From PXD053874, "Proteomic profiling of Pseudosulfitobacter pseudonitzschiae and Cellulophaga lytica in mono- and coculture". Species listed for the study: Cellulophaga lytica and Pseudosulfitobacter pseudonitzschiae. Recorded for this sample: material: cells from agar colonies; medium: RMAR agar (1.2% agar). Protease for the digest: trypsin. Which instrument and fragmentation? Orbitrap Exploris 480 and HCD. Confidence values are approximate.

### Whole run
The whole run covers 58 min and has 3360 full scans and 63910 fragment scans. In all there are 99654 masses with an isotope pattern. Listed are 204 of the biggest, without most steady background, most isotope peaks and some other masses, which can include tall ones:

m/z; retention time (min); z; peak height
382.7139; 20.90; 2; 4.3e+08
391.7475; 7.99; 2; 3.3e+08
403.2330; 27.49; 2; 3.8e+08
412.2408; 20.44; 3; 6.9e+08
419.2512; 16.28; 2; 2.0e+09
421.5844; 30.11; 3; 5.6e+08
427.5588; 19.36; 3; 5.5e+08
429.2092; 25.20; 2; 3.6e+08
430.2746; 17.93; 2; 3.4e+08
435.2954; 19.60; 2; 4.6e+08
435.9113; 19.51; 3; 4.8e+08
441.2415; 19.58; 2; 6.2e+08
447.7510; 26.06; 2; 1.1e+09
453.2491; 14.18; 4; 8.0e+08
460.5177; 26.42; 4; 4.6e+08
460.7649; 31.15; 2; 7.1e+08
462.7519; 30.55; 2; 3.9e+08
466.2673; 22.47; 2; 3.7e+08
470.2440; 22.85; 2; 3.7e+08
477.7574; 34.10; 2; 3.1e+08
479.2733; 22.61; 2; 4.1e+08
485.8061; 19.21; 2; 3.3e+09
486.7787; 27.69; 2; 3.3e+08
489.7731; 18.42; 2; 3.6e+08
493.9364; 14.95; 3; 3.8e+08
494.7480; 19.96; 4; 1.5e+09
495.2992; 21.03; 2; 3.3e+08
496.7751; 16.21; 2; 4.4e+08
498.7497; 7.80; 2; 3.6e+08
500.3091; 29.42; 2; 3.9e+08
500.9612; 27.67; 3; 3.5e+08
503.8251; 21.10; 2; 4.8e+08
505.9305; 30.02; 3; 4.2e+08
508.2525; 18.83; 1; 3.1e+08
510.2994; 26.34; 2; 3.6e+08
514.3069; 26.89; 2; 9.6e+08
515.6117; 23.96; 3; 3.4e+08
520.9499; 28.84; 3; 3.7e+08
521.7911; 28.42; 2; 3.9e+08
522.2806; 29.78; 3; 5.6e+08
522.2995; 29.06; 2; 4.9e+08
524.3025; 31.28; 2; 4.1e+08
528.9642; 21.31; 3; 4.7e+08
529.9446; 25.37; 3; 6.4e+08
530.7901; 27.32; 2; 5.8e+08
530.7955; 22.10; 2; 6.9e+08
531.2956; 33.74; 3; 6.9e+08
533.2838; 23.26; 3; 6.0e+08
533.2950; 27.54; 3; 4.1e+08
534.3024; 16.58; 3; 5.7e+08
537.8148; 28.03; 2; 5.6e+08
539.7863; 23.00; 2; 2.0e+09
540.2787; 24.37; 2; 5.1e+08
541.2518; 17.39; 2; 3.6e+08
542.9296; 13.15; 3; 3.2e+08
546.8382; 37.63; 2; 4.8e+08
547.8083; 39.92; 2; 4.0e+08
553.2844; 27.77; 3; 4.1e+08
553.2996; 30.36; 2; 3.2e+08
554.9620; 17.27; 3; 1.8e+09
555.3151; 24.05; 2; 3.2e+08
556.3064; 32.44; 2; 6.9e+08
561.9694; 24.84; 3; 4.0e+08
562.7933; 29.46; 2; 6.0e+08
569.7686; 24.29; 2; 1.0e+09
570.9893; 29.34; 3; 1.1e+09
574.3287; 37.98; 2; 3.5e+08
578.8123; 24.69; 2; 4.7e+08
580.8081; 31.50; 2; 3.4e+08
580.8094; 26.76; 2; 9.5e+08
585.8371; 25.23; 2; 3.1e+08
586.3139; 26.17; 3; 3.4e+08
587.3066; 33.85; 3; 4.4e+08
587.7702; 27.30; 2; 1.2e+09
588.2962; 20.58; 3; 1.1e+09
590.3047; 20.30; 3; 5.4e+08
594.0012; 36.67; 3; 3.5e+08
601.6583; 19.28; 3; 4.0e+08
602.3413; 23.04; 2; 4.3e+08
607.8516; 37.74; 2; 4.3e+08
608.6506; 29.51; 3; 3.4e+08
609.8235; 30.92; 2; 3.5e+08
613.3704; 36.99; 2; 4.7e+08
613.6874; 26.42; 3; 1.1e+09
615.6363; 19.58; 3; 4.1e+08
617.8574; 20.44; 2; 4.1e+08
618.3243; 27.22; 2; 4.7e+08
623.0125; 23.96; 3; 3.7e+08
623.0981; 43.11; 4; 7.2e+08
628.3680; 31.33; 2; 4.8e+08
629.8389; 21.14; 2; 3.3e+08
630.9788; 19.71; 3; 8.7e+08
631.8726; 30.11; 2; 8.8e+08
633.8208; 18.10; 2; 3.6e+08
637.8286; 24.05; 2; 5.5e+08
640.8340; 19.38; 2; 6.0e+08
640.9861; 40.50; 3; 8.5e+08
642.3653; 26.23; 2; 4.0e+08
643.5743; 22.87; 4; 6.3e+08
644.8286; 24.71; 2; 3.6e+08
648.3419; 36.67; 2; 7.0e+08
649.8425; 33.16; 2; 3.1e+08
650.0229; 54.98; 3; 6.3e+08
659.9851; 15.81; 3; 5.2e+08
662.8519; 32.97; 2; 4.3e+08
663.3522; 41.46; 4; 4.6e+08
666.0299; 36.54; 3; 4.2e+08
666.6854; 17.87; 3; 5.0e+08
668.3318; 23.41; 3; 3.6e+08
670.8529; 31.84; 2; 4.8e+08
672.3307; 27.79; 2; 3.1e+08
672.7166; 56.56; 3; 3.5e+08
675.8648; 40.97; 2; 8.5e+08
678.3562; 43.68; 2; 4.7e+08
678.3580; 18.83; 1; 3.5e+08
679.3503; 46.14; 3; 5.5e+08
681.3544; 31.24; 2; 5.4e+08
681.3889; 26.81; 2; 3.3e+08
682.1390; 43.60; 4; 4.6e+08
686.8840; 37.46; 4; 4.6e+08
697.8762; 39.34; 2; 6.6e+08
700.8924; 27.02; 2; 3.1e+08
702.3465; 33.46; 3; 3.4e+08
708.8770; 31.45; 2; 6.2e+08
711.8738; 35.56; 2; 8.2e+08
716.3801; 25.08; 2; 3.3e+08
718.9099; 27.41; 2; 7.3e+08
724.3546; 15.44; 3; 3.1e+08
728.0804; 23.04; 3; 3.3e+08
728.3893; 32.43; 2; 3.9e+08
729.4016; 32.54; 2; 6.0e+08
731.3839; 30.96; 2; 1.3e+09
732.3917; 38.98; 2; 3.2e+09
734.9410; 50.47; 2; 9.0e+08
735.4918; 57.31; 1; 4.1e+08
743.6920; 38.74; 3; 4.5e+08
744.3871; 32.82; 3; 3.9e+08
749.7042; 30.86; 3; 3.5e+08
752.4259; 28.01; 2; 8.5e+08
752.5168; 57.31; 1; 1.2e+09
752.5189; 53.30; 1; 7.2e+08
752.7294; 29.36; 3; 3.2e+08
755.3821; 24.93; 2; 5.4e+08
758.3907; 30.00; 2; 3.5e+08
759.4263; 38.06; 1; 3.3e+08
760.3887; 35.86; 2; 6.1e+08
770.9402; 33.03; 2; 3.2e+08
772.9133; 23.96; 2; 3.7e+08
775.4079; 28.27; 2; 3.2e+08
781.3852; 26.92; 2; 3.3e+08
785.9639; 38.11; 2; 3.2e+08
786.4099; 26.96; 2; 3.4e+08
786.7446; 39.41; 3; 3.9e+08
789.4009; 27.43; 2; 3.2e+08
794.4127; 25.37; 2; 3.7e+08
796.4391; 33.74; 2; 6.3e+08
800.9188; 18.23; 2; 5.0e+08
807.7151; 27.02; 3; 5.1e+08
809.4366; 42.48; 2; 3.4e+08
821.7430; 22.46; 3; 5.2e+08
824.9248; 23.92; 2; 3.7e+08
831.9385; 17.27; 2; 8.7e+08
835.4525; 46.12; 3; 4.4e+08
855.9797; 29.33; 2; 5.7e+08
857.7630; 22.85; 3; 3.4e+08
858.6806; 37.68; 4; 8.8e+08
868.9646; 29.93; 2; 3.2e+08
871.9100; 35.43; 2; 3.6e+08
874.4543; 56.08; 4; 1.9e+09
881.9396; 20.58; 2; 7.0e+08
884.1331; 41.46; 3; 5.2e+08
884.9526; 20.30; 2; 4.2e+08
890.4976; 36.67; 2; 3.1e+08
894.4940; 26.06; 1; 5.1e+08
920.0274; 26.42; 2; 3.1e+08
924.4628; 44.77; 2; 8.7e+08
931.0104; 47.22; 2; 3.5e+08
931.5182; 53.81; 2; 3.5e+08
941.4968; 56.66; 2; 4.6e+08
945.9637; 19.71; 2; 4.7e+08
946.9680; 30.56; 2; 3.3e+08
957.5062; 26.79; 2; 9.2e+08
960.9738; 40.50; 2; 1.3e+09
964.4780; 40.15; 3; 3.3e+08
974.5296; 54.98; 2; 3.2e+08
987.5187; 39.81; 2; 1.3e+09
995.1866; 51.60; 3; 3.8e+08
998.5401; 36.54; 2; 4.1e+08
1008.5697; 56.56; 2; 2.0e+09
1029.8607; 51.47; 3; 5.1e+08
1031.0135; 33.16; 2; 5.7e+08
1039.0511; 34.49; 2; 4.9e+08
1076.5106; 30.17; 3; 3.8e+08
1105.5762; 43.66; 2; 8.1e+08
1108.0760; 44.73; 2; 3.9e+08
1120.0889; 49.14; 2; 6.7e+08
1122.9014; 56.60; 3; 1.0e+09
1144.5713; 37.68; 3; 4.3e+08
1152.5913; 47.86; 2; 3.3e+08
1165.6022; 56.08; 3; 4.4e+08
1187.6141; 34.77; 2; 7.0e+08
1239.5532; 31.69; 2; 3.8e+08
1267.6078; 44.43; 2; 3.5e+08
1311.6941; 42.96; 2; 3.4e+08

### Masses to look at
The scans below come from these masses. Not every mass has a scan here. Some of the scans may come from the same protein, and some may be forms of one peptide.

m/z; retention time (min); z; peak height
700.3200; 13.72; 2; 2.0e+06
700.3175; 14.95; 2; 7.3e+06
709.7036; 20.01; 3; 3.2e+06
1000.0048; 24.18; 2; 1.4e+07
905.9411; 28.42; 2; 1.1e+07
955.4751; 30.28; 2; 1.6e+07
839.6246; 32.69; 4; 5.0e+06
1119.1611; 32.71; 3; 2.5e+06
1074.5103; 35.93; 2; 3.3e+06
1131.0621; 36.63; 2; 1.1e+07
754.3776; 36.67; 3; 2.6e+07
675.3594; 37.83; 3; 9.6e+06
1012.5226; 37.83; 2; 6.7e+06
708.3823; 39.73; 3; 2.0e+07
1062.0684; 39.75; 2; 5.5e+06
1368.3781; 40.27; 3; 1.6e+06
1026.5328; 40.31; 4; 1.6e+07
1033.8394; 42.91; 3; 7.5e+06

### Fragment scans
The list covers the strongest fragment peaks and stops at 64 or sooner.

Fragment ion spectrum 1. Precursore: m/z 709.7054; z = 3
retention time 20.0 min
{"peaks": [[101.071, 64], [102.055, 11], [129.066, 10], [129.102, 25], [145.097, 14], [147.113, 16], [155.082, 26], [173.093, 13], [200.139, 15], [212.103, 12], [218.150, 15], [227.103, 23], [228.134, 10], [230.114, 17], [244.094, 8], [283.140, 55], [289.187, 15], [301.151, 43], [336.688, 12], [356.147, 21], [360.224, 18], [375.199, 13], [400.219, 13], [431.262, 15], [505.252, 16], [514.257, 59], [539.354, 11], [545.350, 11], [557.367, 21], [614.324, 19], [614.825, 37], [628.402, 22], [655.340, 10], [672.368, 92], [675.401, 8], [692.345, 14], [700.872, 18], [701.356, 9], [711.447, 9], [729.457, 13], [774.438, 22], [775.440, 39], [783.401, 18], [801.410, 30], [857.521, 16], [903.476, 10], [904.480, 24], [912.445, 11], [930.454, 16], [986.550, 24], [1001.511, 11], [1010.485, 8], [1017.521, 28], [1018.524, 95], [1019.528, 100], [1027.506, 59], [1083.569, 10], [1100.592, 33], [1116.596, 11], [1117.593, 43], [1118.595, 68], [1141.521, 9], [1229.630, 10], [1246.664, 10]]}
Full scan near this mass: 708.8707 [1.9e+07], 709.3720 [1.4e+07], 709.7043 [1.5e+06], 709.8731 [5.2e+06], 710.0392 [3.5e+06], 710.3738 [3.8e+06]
Ranked matches:
1. KTITIATQENPEEPSLNNK, near certain
From: OmpA/MotB domain protein (Celly_3258, F0RF59)
Ion assignments: 101.071 = imm(Q) | 102.055 = imm(E) | 129.102 = y1-H2O | 147.113 = y1 | 336.688 = y6²⁺ | 356.147 = int PEE | 375.199 = y3 | 505.252 = y9-H2O²⁺ | 514.257 = y9²⁺ | 539.354 = b5-H2O | 557.367 = b5 | 628.402 = b6 | 655.340 = y6-NH3 | 672.368 = y6 | 711.447 = b7-H2O | 729.457 = b7 | 783.401 = y7-H2O | 801.410 = y7 | 912.445 = y8-H2O | 930.454 = y8 | 986.550 = b9 | 1010.485 = y9-NH3 | 1027.506 = y9 | 1083.569 = b10-NH3 | 1100.592 = b10
Probable second peptide in the scan: ATQVNETELAAAAK/2 at m/z 708.87, with 173.093 = b2 | 218.150 = y2 | 289.187 = y3 | 301.151 = b3 | 360.224 = y4 | 400.219 = b4 | 431.262 = y5 | 774.438 = y8 | 903.476 = y9 | 1017.521 = y10 | 1116.596 = y11

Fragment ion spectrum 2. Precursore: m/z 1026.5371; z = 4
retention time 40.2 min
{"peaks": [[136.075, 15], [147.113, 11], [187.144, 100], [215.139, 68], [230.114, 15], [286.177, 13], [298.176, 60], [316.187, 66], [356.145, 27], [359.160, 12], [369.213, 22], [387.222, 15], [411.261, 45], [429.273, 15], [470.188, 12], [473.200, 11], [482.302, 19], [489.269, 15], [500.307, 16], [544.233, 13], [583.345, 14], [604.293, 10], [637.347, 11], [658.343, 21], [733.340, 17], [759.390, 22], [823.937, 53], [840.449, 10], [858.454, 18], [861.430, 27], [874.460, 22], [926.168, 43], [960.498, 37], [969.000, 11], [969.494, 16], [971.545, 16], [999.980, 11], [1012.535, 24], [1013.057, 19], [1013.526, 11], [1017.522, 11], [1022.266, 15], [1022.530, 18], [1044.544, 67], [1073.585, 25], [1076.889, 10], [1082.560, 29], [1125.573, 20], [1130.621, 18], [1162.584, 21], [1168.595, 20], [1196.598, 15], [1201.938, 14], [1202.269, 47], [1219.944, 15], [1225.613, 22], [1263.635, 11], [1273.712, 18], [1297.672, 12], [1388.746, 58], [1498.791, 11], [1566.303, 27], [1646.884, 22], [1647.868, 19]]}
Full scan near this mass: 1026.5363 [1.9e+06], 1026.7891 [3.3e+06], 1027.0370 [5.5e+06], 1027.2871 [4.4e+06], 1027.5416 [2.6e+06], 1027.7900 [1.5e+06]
Ranked matches:
1. TITIATQENPEEPSLNNKVYLTPFESLIVKEDNVEK, near certain
From: OmpA/MotB domain protein (Celly_3258, F0RF59)
Ion assignments: 136.075 = imm(Y) | 147.113 = y1 | 187.144 = a2 | 215.139 = b2 | 230.114 = int TQ | 286.177 = int TIA | 298.176 = b3-H2O | 316.187 = b3 | 356.145 = int PEE | 359.160 = int TQE | 387.222 = int TIAT | 411.261 = b4-H2O | 429.273 = b4 | 470.188 = int ENPE | 473.200 = int TQEN | 482.302 = b5-H2O | 489.269 = y4 | 500.307 = b5 | 583.345 = b6-H2O | 604.293 = y5 | 637.347 = y11²⁺ | 733.340 = y6 | 823.937 = y14²⁺ | 840.449 = b8-H2O | 858.454 = b8 | 861.430 = y7 | 874.460 = y15²⁺ | 926.168 = y24³⁺ | 960.498 = y8 | 1012.535 = y17²⁺ | 1022.266 = parent-NH3⁴⁺ | 1044.544 = y27³⁺ | 1073.585 = y9 | 1082.560 = y28³⁺ | 1125.573 = y29³⁺ | 1201.938 = y31³⁺ | 1202.269 = y31³⁺+i | 1225.613 = y32³⁺ | 1273.712 = y11 | 1388.746 = y24²⁺ | 1566.303 = y27²⁺ | 1646.884 = y14

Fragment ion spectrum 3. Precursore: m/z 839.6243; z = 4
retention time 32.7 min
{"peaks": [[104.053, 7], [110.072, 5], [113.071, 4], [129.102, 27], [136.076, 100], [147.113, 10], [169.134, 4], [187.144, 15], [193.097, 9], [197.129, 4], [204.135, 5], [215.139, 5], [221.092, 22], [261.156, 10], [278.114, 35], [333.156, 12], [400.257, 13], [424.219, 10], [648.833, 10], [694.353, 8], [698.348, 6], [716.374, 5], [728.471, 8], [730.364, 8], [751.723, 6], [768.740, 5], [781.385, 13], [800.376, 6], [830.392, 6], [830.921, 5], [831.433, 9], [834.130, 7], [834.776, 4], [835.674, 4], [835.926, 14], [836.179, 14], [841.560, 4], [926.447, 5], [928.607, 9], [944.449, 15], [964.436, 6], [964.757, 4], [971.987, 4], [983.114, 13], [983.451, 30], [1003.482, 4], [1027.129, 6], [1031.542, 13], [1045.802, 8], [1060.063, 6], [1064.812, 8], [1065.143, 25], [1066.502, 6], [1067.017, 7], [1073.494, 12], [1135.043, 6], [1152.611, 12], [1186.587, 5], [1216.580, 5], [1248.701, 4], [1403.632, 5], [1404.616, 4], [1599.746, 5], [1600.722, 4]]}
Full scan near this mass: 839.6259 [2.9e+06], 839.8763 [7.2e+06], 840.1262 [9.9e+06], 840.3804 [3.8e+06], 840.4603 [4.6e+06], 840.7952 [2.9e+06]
Ranked matches:
1. YGGMGDDDIYHFEGAKPVNCLEYSGNVYNK, very likely
From: OmpA/MotB domain protein (Celly_3258, F0RF59)
Ion assignments: 104.053 = imm(M) | 110.072 = imm(H) | 129.102 = y1-H2O | 136.076 = imm(Y) | 147.113 = y1 | 169.134 = int PV-CO | 193.097 = a2 | 197.129 = int PV | 221.092 = b2 | 261.156 = y2 | 278.114 = b3 | 424.219 = y3 | 694.353 = y6 | 781.385 = y7 | 800.376 = y14²⁺ | 926.447 = y8-H2O | 944.449 = y8 | 983.114 = y26³⁺ | 983.451 = y26³⁺+i | 1045.802 = y28³⁺ | 1064.812 = y29³⁺ | 1065.143 = y29³⁺+i | 1066.502 = y19²⁺ | 1073.494 = y9 | 1135.043 = y20²⁺ | 1186.587 = y10 | 1216.580 = y21²⁺ | 1403.632 = y12 | 1599.746 = y14

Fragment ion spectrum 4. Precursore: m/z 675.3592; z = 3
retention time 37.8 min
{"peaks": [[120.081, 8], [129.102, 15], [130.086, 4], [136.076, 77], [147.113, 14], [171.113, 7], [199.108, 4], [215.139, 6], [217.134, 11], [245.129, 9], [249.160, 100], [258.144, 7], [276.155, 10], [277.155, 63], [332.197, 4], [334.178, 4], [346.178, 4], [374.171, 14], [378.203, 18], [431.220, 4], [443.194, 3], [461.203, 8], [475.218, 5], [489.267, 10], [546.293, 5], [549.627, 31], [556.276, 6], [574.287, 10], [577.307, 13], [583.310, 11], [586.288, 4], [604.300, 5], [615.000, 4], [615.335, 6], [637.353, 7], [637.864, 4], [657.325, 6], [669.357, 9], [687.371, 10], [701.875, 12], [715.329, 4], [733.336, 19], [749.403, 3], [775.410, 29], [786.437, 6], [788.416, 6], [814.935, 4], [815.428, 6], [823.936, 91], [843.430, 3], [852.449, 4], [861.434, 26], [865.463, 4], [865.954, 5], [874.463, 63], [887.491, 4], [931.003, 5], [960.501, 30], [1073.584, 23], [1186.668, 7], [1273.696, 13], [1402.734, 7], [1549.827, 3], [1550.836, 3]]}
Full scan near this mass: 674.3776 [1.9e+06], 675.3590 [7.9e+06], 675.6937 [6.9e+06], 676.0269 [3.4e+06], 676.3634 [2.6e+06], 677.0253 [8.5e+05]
Against scan 2, the neutral mass is about 2079.06 Da lighter. The peaks in common include scan 2's y6, y7, y8, y9, y11, y11²⁺, y14²⁺ and y15²⁺.
Ranked matches:
1. YLTPFESLIVKEDNVEK, near certain
From: OmpA/MotB domain protein (Celly_3258, F0RF59)
Ion assignments: 120.081 = imm(F) | 129.102 = y1-H2O | 130.086 = y1-NH3 | 136.076 = imm(Y) | 147.113 = y1 | 171.113 = int TP-CO | 199.108 = int TP | 215.139 = int LT | 217.134 = int PF-CO | 245.129 = int PF | 249.160 = a2 | 258.144 = y2-H2O | 276.155 = y2 | 277.155 = b2 | 346.178 = int TPF | 374.171 = int PFE | 378.203 = b3 | 431.220 = y7²⁺ | 461.203 = int PFES | 475.218 = int TPFE | 489.267 = y4 | 549.627 = y14³⁺ | 574.287 = int PFESL | 583.310 = y15³⁺ | 586.288 = y5-H2O | 604.300 = y5 | 637.353 = y11²⁺ | 669.357 = parent-H2O³⁺ | 687.371 = int PFESLI | 701.875 = y12²⁺ | 715.329 = y6-H2O | 733.336 = y6 | 775.410 = y13²⁺ | 814.935 = y14-H2O²⁺ | 815.428 = y14-NH3²⁺ | 823.936 = y14²⁺ | 861.434 = y7 | 865.463 = y15-H2O²⁺ | 865.954 = b15-H2O²⁺ | 874.463 = y15²⁺ | 931.003 = y16²⁺ | 960.501 = y8 | 1073.584 = y9 | 1186.668 = y10 | 1273.696 = y11 | 1402.734 = y12

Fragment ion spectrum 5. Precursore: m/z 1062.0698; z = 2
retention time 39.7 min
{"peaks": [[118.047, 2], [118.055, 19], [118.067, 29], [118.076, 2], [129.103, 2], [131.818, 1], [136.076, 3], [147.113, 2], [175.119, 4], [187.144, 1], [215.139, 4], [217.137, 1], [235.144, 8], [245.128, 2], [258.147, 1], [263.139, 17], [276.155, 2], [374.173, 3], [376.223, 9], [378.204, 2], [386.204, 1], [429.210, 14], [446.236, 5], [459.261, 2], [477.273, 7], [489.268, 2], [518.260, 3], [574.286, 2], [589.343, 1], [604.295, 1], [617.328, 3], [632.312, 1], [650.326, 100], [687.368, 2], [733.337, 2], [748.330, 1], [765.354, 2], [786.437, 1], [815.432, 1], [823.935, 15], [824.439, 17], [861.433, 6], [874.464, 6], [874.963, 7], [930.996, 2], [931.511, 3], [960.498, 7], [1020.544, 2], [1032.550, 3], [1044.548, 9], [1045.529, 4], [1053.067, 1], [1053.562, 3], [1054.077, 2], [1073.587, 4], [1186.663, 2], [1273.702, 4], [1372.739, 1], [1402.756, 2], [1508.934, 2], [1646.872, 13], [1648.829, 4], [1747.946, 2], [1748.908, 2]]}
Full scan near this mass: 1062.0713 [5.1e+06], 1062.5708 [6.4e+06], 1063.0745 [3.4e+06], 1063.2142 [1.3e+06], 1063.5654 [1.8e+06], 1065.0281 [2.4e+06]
Relative to scan 4, the neutral mass is about 99.07 Da heavier. The peaks in common include scan 4's y8, y9, y10, y11, y12, y14²⁺, y15²⁺ and y16²⁺. Moved by the same mass: that scan's b2 to 376.223 (b3 here), b3 to 477.273 (b4 here).
Ranked matches:
1. VYLTPFESLIVKEDNVEK, near certain
From: OmpA/MotB domain protein (Celly_3258, F0RF59)
Ion assignments: 129.103 = y1-H2O | 136.076 = imm(Y) | 147.113 = y1 | 235.144 = a2 | 245.128 = b2-H2O | 258.147 = y2-H2O | 263.139 = b2 | 276.155 = y2 | 374.173 = int PFE | 376.223 = b3 | 378.204 = int YLT | 459.261 = b4-H2O | 477.273 = b4 | 489.268 = y4 | 574.286 = int PFESL | 604.295 = y5 | 687.368 = int PFESLI | 733.337 = y6 | 815.432 = y14-NH3²⁺ | 823.935 = y14²⁺ | 824.439 = y14²⁺+i | 861.433 = y7 | 874.464 = y15²⁺ | 874.963 = b15²⁺ | 930.996 = y16²⁺ | 960.498 = y8 | 1032.550 = b9-H2O | 1053.067 = parent-H2O²⁺ | 1053.562 = parent-NH3²⁺ | 1073.587 = y9 | 1186.663 = y10 | 1273.702 = y11 | 1402.756 = y12 | 1646.872 = y14 | 1748.908 = b15

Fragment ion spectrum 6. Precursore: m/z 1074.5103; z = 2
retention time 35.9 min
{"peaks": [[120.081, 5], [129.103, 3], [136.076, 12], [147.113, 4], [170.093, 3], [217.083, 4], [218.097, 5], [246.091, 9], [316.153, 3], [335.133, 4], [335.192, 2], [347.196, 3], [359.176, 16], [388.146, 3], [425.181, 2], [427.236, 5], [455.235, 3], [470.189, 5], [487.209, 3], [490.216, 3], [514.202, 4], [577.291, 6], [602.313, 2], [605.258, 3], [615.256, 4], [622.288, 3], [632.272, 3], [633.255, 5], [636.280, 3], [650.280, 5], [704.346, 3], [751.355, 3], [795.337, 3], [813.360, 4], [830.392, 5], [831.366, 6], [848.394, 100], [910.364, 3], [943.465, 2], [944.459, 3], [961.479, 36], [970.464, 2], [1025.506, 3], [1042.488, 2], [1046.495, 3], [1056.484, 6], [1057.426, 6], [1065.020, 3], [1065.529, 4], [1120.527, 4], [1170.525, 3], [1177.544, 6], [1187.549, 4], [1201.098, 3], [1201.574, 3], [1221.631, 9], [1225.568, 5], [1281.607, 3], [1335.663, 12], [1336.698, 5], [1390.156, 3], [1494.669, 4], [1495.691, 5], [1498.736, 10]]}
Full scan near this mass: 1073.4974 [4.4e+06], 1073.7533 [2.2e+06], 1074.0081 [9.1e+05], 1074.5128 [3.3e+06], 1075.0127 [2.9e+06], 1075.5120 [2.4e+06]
Ranked matches:
1. TDVNGYYNFILPC[+71.0371]NQTSK, very likely
From: OmpA/MotB domain protein (Celly_3258, F0RF59)
Ion assignments: 120.081 = imm(F) | 129.103 = y1-H2O | 136.076 = imm(Y) | 147.113 = y1 | 217.083 = b2 | 316.153 = b3 | 335.133 = int NGY | 335.192 = y3 | 425.181 = int YNF | 470.189 = b5-NH3 | 487.209 = b5 | 577.291 = y5 | 602.313 = y10-H2O²⁺ | 615.256 = int PC[+71.0371]NQT | 622.288 = a6 | 632.272 = b6-H2O | 633.255 = b6-NH3 | 650.280 = b6 | 751.355 = y6 | 795.337 = b7-H2O | 830.392 = y7-H2O | 831.366 = y7-NH3 | 848.394 = y7 | 910.364 = b8-NH3 | 943.465 = y8-H2O | 944.459 = y8-NH3 | 961.479 = y8 | 1057.426 = b9-NH3 | 1170.525 = b10-NH3 | 1187.549 = b10 | 1221.631 = y10 | 1335.663 = y11 | 1498.736 = y12

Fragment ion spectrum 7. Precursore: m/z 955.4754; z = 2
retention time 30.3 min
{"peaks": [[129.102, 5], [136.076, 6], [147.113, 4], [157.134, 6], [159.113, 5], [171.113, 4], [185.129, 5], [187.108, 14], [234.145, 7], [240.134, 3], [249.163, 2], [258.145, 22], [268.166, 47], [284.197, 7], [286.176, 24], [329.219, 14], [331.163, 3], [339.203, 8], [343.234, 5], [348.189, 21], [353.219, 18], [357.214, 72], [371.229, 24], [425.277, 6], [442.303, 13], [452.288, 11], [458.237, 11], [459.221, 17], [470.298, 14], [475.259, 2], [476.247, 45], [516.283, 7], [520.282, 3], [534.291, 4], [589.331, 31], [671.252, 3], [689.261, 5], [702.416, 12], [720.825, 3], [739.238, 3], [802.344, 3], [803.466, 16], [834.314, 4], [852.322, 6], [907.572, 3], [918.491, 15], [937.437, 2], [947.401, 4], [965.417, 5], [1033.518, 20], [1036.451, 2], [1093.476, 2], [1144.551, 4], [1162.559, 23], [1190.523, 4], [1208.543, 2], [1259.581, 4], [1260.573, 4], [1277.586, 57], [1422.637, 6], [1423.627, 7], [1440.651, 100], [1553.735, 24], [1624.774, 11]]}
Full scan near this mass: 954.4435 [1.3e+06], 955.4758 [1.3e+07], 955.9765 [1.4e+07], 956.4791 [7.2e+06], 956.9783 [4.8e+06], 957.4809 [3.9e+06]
Ranked matches:
1. VSVAIYDEDDTLIQNSK, near certain
From: OmpA/MotB domain protein (Celly_3258, F0RF59)
Ion assignments: 129.102 = y1-H2O | 136.076 = imm(Y) | 147.113 = y1 | 157.134 = int AI-CO | 159.113 = a2 | 171.113 = int VA | 185.129 = int AI | 187.108 = b2 | 234.145 = y2 | 240.134 = int SVA-H2O | 258.145 = int SVA | 268.166 = b3-H2O | 284.197 = int VAI | 286.176 = b3 | 329.219 = a4 | 331.163 = y3-NH3 | 339.203 = b4-H2O | 348.189 = y3 | 357.214 = b4 | 371.229 = int SVAI | 442.303 = a5 | 452.288 = b5-H2O | 458.237 = y4-H2O | 459.221 = y4-NH3 | 470.298 = b5 | 476.247 = y4 | 589.331 = y5 | 702.416 = y6 | 720.825 = y12²⁺ | 803.466 = y7 | 918.491 = y8 | 1033.518 = y9 | 1144.551 = y10-H2O | 1162.559 = y10 | 1190.523 = b11-H2O | 1208.543 = b11 | 1259.581 = y11-H2O | 1260.573 = y11-H2O+i | 1277.586 = y11 | 1422.637 = y12-H2O | 1423.627 = y12-NH3 | 1440.651 = y12 | 1553.735 = y13 | 1624.774 = y14

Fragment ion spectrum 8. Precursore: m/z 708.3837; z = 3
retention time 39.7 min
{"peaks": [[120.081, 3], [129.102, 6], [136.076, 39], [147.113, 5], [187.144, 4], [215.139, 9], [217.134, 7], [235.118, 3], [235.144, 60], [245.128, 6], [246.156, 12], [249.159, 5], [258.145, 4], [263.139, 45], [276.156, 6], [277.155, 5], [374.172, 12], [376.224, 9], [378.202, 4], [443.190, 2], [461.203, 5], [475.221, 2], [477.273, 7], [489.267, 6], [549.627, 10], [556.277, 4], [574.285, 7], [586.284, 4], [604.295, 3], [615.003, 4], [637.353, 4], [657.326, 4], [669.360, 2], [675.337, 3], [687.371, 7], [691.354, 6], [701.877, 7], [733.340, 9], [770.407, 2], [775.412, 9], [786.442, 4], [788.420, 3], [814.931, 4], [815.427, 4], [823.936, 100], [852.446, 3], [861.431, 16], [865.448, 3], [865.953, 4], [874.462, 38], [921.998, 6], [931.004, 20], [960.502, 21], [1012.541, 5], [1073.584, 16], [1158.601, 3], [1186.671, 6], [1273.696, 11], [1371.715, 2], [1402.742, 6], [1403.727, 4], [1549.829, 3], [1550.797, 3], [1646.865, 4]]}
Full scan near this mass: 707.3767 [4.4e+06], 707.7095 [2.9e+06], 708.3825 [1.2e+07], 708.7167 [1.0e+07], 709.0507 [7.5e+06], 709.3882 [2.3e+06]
Same neutral mass as scan 5, in a different charge state and at about the same time. Recurring here: that scan's y9, y10, y11, y12, y14, y14²⁺, y15²⁺ and y16²⁺.
Ranked matches:
1. VYLTPFESLIVKEDNVEK, near certain
From: OmpA/MotB domain protein (Celly_3258, F0RF59)
Ion assignments: 120.081 = imm(F) | 129.102 = y1-H2O | 136.076 = imm(Y) | 147.113 = y1 | 187.144 = int LT-CO | 215.139 = int LT | 235.144 = a2 | 245.128 = b2-H2O | 249.159 = int YL-CO | 258.145 = y2-H2O | 263.139 = b2 | 276.156 = y2 | 277.155 = int YL | 374.172 = int PFE | 376.224 = b3 | 378.202 = int YLT | 461.203 = int PFES | 475.221 = int TPFE | 477.273 = b4 | 489.267 = y4 | 574.285 = int PFESL | 586.284 = y5-H2O | 604.295 = y5 | 637.353 = y11²⁺ | 687.371 = int PFESLI | 701.877 = y12²⁺ | 733.340 = y6 | 775.412 = y13²⁺ | 814.931 = y14-H2O²⁺ | 815.427 = y14-NH3²⁺ | 823.936 = y14²⁺ | 861.431 = y7 | 865.448 = y15-H2O²⁺ | 865.953 = b15-H2O²⁺ | 874.462 = y15²⁺ | 921.998 = y16-H2O²⁺ | 931.004 = y16²⁺ | 960.502 = y8 | 1012.541 = y17²⁺ | 1073.584 = y9 | 1186.671 = y10 | 1273.696 = y11 | 1402.742 = y12 | 1549.829 = y13 | 1646.865 = y14

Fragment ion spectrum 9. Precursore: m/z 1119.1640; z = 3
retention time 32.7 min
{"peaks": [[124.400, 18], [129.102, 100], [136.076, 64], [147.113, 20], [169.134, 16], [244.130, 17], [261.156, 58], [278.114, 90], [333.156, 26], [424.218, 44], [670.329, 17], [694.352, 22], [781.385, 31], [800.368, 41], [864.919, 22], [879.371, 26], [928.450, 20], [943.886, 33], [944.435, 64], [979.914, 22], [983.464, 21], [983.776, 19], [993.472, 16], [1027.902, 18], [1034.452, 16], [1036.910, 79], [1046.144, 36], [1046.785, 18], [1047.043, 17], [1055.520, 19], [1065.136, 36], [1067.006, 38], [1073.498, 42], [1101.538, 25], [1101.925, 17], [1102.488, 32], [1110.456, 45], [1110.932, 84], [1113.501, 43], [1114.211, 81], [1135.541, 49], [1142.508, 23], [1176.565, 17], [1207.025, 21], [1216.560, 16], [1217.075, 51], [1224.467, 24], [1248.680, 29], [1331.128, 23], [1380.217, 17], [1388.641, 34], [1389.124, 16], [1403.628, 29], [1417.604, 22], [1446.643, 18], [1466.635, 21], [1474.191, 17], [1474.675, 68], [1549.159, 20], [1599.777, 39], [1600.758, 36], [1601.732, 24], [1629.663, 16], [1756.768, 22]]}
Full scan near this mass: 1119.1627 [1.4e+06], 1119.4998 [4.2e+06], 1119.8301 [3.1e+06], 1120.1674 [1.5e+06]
The same neutral mass as scan 3, at another charge and at about the same time. The peaks in common include scan 3's y6, y7, y8, y9, y12, y14, y14²⁺ and y21²⁺.
Ranked matches:
1. YGGMGDDDIYHFEGAKPVNCLEYSGNVYNK, very likely
From: OmpA/MotB domain protein (Celly_3258, F0RF59)
Ion assignments: 129.102 = y1-H2O | 136.076 = imm(Y) | 147.113 = y1 | 244.130 = y2-NH3 | 261.156 = y2 | 278.114 = b3 | 424.218 = y3 | 694.352 = y6 | 781.385 = y7 | 800.368 = y14²⁺ | 928.450 = y17²⁺ | 944.435 = y8 | 1073.498 = y9 | 1113.501 = parent-NH3³⁺ | 1216.560 = y21²⁺ | 1224.467 = b11 | 1403.628 = y12 | 1466.635 = b27²⁺ | 1474.191 = y26²⁺ | 1599.777 = y14

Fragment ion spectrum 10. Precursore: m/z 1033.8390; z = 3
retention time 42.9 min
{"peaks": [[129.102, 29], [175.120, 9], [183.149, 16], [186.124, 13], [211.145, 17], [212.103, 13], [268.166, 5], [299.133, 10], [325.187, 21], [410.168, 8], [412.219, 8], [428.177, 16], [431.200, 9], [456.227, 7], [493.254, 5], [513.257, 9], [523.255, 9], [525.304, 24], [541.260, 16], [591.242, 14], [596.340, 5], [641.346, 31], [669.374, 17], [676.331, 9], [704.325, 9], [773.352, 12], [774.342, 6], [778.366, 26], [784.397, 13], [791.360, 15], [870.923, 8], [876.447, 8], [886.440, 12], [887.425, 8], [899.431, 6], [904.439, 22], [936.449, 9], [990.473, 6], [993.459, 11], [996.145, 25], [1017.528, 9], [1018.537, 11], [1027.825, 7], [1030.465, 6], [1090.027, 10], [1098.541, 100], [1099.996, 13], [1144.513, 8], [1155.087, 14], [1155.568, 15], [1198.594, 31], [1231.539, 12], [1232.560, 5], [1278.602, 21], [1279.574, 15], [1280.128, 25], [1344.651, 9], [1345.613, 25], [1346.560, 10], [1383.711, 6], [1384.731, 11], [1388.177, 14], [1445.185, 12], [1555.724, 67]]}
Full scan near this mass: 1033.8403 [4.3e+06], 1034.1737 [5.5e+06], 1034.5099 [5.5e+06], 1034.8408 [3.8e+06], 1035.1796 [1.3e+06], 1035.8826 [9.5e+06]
Ranked matches:
1. LPNSEYSLPLNMGKPINSNMDDFSFIR, near certain
From: OmpA/MotB domain protein (Celly_3258, F0RF59)
Ion assignments: 175.120 = y1 | 183.149 = a2 | 186.124 = int GK | 211.145 = b2 | 212.103 = int PN | 299.133 = int PNS | 325.187 = b3 | 412.219 = b4 | 428.177 = int PNSE | 456.227 = int PLNM | 523.255 = b5-H2O | 541.260 = b5 | 591.242 = int PNSEY | 641.346 = int PLNMGK | 669.374 = y5 | 676.331 = a6 | 704.325 = b6 | 773.352 = b7-H2O | 774.342 = b7-NH3 | 778.366 = y13²⁺ | 784.397 = y6 | 791.360 = b7 | 870.923 = y15²⁺ | 876.447 = a8 | 886.440 = b8-H2O | 887.425 = b8-NH3 | 899.431 = y7 | 904.439 = b8 | 936.449 = y16²⁺ | 993.459 = y17²⁺ | 996.145 = y26³⁺ | 1027.825 = parent-H2O³⁺ | 1030.465 = y8 | 1090.027 = y19-NH3²⁺ | 1098.541 = y19²⁺ | 1144.513 = y9 | 1155.087 = y20²⁺ | 1198.594 = y21²⁺ | 1231.539 = y10 | 1280.128 = y22²⁺ | 1344.651 = y23²⁺ | 1388.177 = y24²⁺ | 1445.185 = y25²⁺ | 1555.724 = y13

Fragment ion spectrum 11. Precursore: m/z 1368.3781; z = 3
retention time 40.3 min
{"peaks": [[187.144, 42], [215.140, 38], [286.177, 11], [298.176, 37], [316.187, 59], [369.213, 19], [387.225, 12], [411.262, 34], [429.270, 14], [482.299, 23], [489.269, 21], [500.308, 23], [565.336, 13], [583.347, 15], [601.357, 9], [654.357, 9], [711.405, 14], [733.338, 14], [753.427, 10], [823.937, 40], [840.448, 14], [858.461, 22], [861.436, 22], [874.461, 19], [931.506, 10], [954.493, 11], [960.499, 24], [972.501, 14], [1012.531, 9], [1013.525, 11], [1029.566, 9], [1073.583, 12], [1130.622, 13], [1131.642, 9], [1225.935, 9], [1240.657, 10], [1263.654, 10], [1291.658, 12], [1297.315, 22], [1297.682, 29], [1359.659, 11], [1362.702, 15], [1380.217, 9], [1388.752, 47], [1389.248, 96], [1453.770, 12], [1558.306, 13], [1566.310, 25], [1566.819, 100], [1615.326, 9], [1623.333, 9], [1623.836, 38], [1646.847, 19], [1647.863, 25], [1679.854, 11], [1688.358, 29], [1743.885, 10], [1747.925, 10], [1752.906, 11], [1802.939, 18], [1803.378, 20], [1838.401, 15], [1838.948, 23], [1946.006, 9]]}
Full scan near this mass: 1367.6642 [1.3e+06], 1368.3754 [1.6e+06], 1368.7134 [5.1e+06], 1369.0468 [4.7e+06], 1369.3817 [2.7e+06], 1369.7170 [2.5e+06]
The same neutral mass as scan 2, at another charge and at about the same time. Recurring here: scan 2's y7, y8, y9, y14²⁺, y15²⁺, y17²⁺, y24²⁺ and y27²⁺.
Ranked matches:
1. TITIATQENPEEPSLNNKVYLTPFESLIVKEDNVEK, very likely
From: OmpA/MotB domain protein (Celly_3258, F0RF59)
Ion assignments: 187.144 = a2 | 215.140 = b2 | 286.177 = int TIA | 298.176 = b3-H2O | 316.187 = b3 | 387.225 = int TIAT | 411.262 = b4-H2O | 429.270 = b4 | 482.299 = b5-H2O | 489.269 = y4 | 500.308 = b5 | 583.347 = b6-H2O | 601.357 = b6 | 654.357 = int PSLNNK | 711.405 = b7-H2O | 733.338 = y6 | 823.937 = y14²⁺ | 840.448 = b8-H2O | 858.461 = b8 | 861.436 = y7 | 874.461 = y15²⁺ | 954.493 = b9-H2O | 960.499 = y8 | 972.501 = b9 | 1012.531 = y17²⁺ | 1073.583 = y9 | 1362.702 = parent-NH3³⁺ | 1380.217 = y24-NH3²⁺ | 1388.752 = y24²⁺ | 1389.248 = y24²⁺+i | 1566.310 = y27²⁺ | 1623.333 = y28²⁺ | 1646.847 = y14 | 1647.863 = y14+i | 1747.925 = y15

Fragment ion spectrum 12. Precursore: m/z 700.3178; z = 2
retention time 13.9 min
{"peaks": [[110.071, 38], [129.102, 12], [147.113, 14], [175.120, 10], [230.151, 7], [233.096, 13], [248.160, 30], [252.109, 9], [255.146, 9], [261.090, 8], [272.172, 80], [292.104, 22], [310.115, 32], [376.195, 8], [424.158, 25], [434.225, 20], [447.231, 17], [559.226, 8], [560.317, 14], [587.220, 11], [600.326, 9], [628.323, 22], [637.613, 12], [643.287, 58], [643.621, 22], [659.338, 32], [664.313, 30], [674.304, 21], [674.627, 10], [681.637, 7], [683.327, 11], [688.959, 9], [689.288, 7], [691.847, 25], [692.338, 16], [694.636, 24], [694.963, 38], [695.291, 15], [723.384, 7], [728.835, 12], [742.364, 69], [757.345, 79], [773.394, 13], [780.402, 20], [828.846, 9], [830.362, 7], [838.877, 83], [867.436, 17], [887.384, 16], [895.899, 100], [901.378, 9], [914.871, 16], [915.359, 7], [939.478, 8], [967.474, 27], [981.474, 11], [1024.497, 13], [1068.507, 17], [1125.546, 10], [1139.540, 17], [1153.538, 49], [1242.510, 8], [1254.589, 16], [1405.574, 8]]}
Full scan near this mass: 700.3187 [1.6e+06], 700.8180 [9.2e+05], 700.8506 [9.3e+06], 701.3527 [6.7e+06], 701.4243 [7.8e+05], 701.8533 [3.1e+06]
Ranked matches:
1. EMASNSGYIASNR, very likely
From: OmpA/MotB domain protein (Celly_3258, F0RF59)
Ion assignments: 175.120 = y1 | 233.096 = a2 | 261.090 = b2 | 376.195 = y3 | 434.225 = y8²⁺ | 447.231 = y4 | 560.317 = y5 | 723.384 = y6 | 780.402 = y7 | 867.436 = y8 | 981.474 = y9 | 1068.507 = y10 | 1139.540 = y11
Probable second peptide in the scan: GREWVNPQGETK/2 at m/z 700.85, with 147.113 = y1 | 248.160 = y2 | 628.323 = b5 | 659.338 = y6 | 742.364 = b6 | 967.474 = b8 | 1024.497 = b9 | 1153.538 = b10 | 1254.589 = b11

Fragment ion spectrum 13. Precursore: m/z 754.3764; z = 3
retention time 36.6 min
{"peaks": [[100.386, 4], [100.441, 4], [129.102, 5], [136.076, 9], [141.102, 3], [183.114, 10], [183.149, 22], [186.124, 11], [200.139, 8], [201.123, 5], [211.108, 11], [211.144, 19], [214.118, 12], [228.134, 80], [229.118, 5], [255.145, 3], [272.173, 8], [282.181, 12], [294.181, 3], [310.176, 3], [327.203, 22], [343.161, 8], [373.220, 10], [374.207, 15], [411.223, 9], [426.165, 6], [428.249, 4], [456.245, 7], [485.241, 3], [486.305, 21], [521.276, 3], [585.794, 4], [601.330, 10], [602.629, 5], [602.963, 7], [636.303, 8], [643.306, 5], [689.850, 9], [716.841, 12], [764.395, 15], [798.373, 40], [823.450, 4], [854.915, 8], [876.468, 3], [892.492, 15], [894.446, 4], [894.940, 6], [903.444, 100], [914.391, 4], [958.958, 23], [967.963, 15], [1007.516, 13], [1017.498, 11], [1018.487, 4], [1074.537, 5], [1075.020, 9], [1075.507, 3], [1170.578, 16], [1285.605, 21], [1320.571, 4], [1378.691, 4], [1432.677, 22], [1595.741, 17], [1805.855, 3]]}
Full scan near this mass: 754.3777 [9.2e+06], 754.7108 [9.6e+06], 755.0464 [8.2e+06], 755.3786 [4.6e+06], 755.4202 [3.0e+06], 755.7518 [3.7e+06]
Ranked matches:
1. INVEPIYFDYDKYDITPR, near certain
From: OmpA/MotB domain protein (Celly_3258, F0RF59)
Ion assignments: 136.076 = imm(Y) | 183.149 = int PI-CO | 186.124 = int NV-CO | 200.139 = a2 | 201.123 = int VE-CO | 211.108 = b2-NH3 | 211.144 = int PI | 214.118 = int NV | 228.134 = b2 | 229.118 = int VE | 255.145 = y2-NH3 | 272.173 = y2 | 310.176 = b3-NH3 | 327.203 = b3 | 343.161 = int NVE | 373.220 = y3 | 374.207 = int PIY | 426.165 = int YFD | 428.249 = a4 | 456.245 = b4 | 486.305 = y4 | 521.276 = int PIYF | 585.794 = y9²⁺ | 601.330 = y5 | 636.303 = int PIYFD | 643.306 = y10²⁺ | 716.841 = y11²⁺ | 764.395 = y6 | 798.373 = y12²⁺ | 854.915 = y13²⁺ | 892.492 = y7 | 903.444 = y14²⁺ | 958.958 = y15-H2O²⁺ | 967.963 = y15²⁺ | 1007.516 = y8 | 1017.498 = y16²⁺ | 1170.578 = y9 | 1285.605 = y10 | 1432.677 = y11 | 1595.741 = y12

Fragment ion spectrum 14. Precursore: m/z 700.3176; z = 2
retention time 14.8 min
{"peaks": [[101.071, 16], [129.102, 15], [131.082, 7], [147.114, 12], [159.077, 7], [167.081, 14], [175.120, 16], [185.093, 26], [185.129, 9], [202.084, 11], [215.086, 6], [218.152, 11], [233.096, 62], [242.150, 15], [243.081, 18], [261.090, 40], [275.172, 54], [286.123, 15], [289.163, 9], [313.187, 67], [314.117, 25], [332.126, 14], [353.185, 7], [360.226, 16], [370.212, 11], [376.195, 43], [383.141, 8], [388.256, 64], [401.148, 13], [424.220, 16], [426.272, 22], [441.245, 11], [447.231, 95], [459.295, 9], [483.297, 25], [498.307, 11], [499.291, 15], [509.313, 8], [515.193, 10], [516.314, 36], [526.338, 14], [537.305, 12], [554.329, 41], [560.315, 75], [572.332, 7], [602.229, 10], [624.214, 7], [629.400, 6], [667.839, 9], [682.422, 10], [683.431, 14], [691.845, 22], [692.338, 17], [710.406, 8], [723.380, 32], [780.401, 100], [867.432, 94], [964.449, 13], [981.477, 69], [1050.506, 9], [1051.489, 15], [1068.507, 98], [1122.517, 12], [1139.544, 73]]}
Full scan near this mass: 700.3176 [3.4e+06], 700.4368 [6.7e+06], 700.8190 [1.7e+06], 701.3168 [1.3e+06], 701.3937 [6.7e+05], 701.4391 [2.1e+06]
The same precursor as scan 12. Shared peaks include that scan's y4, y5, y6, y7, y8, y9, y10 and y11.
Ranked matches:
1. EMASNSGYIASNR, near certain
From: OmpA/MotB domain protein (Celly_3258, F0RF59)
Ion assignments: 131.082 = int AS-CO | 159.077 = int AS | 175.120 = y1 | 185.129 = int IA | 202.084 = int SN | 233.096 = a2 | 243.081 = b2-H2O | 261.090 = b2 | 289.163 = y2 | 314.117 = b3-H2O | 332.126 = b3 | 353.185 = y6-H2O²⁺ | 376.195 = y3 | 401.148 = b4-H2O | 447.231 = y4 | 515.193 = b5-H2O | 560.315 = y5 | 602.229 = b6-H2O | 723.380 = y6 | 780.401 = y7 | 867.432 = y8 | 964.449 = y9-NH3 | 981.477 = y9 | 1050.506 = y10-H2O | 1051.489 = y10-NH3 | 1068.507 = y10 | 1122.517 = y11-NH3 | 1139.544 = y11

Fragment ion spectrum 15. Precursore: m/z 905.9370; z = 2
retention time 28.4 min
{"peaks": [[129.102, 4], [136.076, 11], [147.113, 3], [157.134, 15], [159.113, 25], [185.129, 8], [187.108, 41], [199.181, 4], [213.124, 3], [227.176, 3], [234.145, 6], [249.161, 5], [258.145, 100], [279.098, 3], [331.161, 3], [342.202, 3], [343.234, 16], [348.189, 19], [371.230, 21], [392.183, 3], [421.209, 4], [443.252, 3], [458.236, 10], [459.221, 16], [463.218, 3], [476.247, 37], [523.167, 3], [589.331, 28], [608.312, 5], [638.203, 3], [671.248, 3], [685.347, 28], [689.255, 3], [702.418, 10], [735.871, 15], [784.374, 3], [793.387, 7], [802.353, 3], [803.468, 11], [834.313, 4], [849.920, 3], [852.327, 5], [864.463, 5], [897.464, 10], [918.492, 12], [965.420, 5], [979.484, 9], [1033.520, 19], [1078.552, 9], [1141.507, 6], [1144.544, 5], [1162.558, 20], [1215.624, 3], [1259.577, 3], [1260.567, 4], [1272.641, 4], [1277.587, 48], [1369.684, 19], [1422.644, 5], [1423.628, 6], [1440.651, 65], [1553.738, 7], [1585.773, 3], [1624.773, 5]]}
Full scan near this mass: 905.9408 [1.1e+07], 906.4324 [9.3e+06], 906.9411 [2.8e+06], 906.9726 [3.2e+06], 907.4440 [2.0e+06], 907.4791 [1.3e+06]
Compared with scan 7, the neutral mass is about 99.08 Da lighter. Recurring here: that scan's y7, y8, y9, y10, y11, y12, y13 and y14. Moved by the same mass: scan 7's b5 to 371.230 (b4 here).
Ranked matches:
1. SVAIYDEDDTLIQNSK, near certain
From: OmpA/MotB domain protein (Celly_3258, F0RF59)
Ion assignments: 129.102 = y1-H2O | 136.076 = imm(Y) | 147.113 = y1 | 157.134 = int AI-CO | 159.113 = a2 | 185.129 = int AI | 187.108 = b2 | 199.181 = int LI-CO | 227.176 = int LI | 234.145 = y2 | 258.145 = b3 | 279.098 = int YD | 331.161 = y3-NH3 | 343.234 = a4 | 348.189 = y3 | 371.230 = b4 | 392.183 = int IYD | 443.252 = int DTLI | 458.236 = y4-H2O | 459.221 = y4-NH3 | 463.218 = int AIYD | 476.247 = y4 | 523.167 = int YDED | 589.331 = y5 | 702.418 = y6 | 803.468 = y7 | 918.492 = y8 | 1033.520 = y9 | 1144.544 = y10-H2O | 1162.558 = y10 | 1259.577 = y11-H2O | 1260.567 = y11-NH3 | 1277.587 = y11 | 1422.644 = y12-H2O | 1423.628 = y12-NH3 | 1440.651 = y12 | 1553.738 = y13 | 1624.773 = y14

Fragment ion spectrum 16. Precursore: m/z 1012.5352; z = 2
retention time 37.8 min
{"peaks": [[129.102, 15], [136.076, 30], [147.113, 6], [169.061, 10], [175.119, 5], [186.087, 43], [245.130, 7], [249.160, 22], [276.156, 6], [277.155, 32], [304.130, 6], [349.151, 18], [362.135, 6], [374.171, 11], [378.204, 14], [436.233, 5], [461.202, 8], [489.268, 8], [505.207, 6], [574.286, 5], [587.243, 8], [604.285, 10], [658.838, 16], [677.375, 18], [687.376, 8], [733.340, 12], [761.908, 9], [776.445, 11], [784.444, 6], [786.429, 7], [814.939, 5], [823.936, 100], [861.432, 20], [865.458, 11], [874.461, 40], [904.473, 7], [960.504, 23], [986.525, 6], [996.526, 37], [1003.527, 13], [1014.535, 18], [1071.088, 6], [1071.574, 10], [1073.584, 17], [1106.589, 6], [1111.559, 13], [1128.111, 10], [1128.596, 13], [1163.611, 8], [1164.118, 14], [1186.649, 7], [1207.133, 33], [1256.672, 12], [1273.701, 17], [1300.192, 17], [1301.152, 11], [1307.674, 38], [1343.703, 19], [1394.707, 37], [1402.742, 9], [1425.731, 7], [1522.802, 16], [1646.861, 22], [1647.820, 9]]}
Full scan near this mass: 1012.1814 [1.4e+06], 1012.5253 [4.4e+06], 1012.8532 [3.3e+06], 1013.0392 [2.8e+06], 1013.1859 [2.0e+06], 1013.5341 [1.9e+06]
Same neutral mass as scan 4, in a different charge state and at about the same time. The peaks in common include scan 4's y6, y7, y8, y9, y11, y12, y14²⁺ and y15²⁺.
Ranked matches:
1. YLTPFESLIVKEDNVEK, near certain
From: OmpA/MotB domain protein (Celly_3258, F0RF59)
Ion assignments: 129.102 = y1-H2O | 136.076 = imm(Y) | 147.113 = y1 | 245.130 = int PF | 249.160 = a2 | 276.156 = y2 | 277.155 = b2 | 374.171 = int PFE | 378.204 = b3 | 461.202 = int PFES | 489.268 = y4 | 574.286 = int PFESL | 687.376 = int PFESLI | 733.340 = y6 | 814.939 = y14-H2O²⁺ | 823.936 = y14²⁺ | 861.432 = y7 | 865.458 = y15-H2O²⁺ | 874.461 = y15²⁺ | 960.504 = y8 | 1003.527 = parent-H2O²⁺ | 1073.584 = y9 | 1256.672 = y11-NH3 | 1273.701 = y11 | 1402.742 = y12 | 1646.861 = y14

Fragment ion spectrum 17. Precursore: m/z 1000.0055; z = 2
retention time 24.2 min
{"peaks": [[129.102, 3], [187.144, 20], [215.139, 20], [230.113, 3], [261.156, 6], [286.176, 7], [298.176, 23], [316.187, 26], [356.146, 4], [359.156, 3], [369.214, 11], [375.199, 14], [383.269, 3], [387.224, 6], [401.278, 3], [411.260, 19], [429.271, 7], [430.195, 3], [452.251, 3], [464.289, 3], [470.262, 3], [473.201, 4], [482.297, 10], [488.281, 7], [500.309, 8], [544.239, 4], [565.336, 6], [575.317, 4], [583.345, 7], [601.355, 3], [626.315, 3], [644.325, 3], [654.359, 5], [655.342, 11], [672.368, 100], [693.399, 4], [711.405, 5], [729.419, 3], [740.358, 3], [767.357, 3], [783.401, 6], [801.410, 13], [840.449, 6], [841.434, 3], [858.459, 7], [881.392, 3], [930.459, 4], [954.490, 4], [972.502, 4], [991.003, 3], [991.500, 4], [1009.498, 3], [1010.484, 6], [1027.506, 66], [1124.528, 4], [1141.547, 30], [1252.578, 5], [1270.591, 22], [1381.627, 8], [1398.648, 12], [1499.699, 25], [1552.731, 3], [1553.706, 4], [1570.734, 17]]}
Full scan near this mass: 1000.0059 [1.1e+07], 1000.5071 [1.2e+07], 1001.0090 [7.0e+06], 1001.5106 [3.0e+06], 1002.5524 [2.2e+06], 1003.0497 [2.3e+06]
Compared with scan 1, this peptide measures about 128.10 Da lighter. Recurring here: that scan's y3, y6, y7, y8 and y9. Shifted by that mass: scan 1's b5 to 429.271 (b4 here), b6 to 500.309 (b5 here), b7 to 601.355 (b6 here), b9 to 858.459 (b8 here), b10 to 972.502 (b9 here).
Ranked matches:
1. TITIATQENPEEPSLNNK, near certain
From: OmpA/MotB domain protein (Celly_3258, F0RF59)
Ion assignments: 129.102 = y1-H2O | 187.144 = a2 | 215.139 = b2 | 230.113 = int TQ | 261.156 = y2 | 286.176 = int TIA | 298.176 = b3-H2O | 316.187 = b3 | 356.146 = int PEE | 359.156 = int TQE | 375.199 = y3 | 387.224 = int TIAT | 401.278 = a4 | 411.260 = b4-H2O | 429.271 = b4 | 430.195 = int ATQE | 473.201 = int TQEN | 482.297 = b5-H2O | 488.281 = y4 | 500.309 = b5 | 575.317 = y5 | 583.345 = b6-H2O | 601.355 = b6 | 654.359 = y6-H2O | 655.342 = y6-NH3 | 672.368 = y6 | 711.405 = b7-H2O | 729.419 = b7 | 783.401 = y7-H2O | 801.410 = y7 | 840.449 = b8-H2O | 841.434 = b8-NH3 | 858.459 = b8 | 930.459 = y8 | 954.490 = b9-H2O | 972.502 = b9 | 991.003 = parent-H2O²⁺ | 991.500 = parent-H2O²⁺+i | 1009.498 = y9-H2O | 1010.484 = y9-NH3 | 1027.506 = y9 | 1124.528 = y10-NH3 | 1141.547 = y10 | 1252.578 = y11-H2O | 1270.591 = y11 | 1381.627 = y12-NH3 | 1398.648 = y12 | 1499.699 = y13 | 1552.731 = y14-H2O | 1553.706 = y14-NH3 | 1570.734 = y14

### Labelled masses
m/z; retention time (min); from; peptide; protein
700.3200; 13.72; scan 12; EMASNSGYIASNR; OmpA/MotB domain protein (F0RF59)
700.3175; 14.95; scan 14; EMASNSGYIASNR; OmpA/MotB domain protein (F0RF59)
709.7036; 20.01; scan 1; KTITIATQENPEEPSLNNK; OmpA/MotB domain protein (F0RF59)
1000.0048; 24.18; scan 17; TITIATQENPEEPSLNNK; OmpA/MotB domain protein (F0RF59)
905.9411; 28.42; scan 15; SVAIYDEDDTLIQNSK; OmpA/MotB domain protein (F0RF59)
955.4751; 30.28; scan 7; VSVAIYDEDDTLIQNSK; OmpA/MotB domain protein (F0RF59)
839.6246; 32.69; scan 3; YGGMGDDDIYHFEGAKPVNCLEYSGNVYNK; OmpA/MotB domain protein (F0RF59)
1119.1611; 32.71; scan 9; YGGMGDDDIYHFEGAKPVNCLEYSGNVYNK; OmpA/MotB domain protein (F0RF59)
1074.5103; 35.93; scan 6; TDVNGYYNFILPC[+71.0371]NQTSK; OmpA/MotB domain protein (F0RF59)
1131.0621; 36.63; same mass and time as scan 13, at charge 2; INVEPIYFDYDKYDITPR; OmpA/MotB domain protein (F0RF59)
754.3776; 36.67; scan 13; INVEPIYFDYDKYDITPR; OmpA/MotB domain protein (F0RF59)
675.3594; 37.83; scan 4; YLTPFESLIVKEDNVEK; OmpA/MotB domain protein (F0RF59)
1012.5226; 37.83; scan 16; YLTPFESLIVKEDNVEK; OmpA/MotB domain protein (F0RF59)
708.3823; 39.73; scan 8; VYLTPFESLIVKEDNVEK; OmpA/MotB domain protein (F0RF59)
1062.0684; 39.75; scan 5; VYLTPFESLIVKEDNVEK; OmpA/MotB domain protein (F0RF59)
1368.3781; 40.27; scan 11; TITIATQENPEEPSLNNKVYLTPFESLIVKEDNVEK; OmpA/MotB domain protein (F0RF59)
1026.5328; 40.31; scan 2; TITIATQENPEEPSLNNKVYLTPFESLIVKEDNVEK; OmpA/MotB domain protein (F0RF59)
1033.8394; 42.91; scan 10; LPNSEYSLPLNMGKPINSNMDDFSFIR; OmpA/MotB domain protein (F0RF59)

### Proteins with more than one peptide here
- Scans 1, 2, 3, 4, 5, 6, 7, 8, 9, 10, 11, 12, 13, 14, 15, 16 and 17: 12 peptides of OmpA/MotB domain protein (Celly_3258, F0RF59). These scans cover residues 362-431, 440-474 and 485-539 of its 638 residues.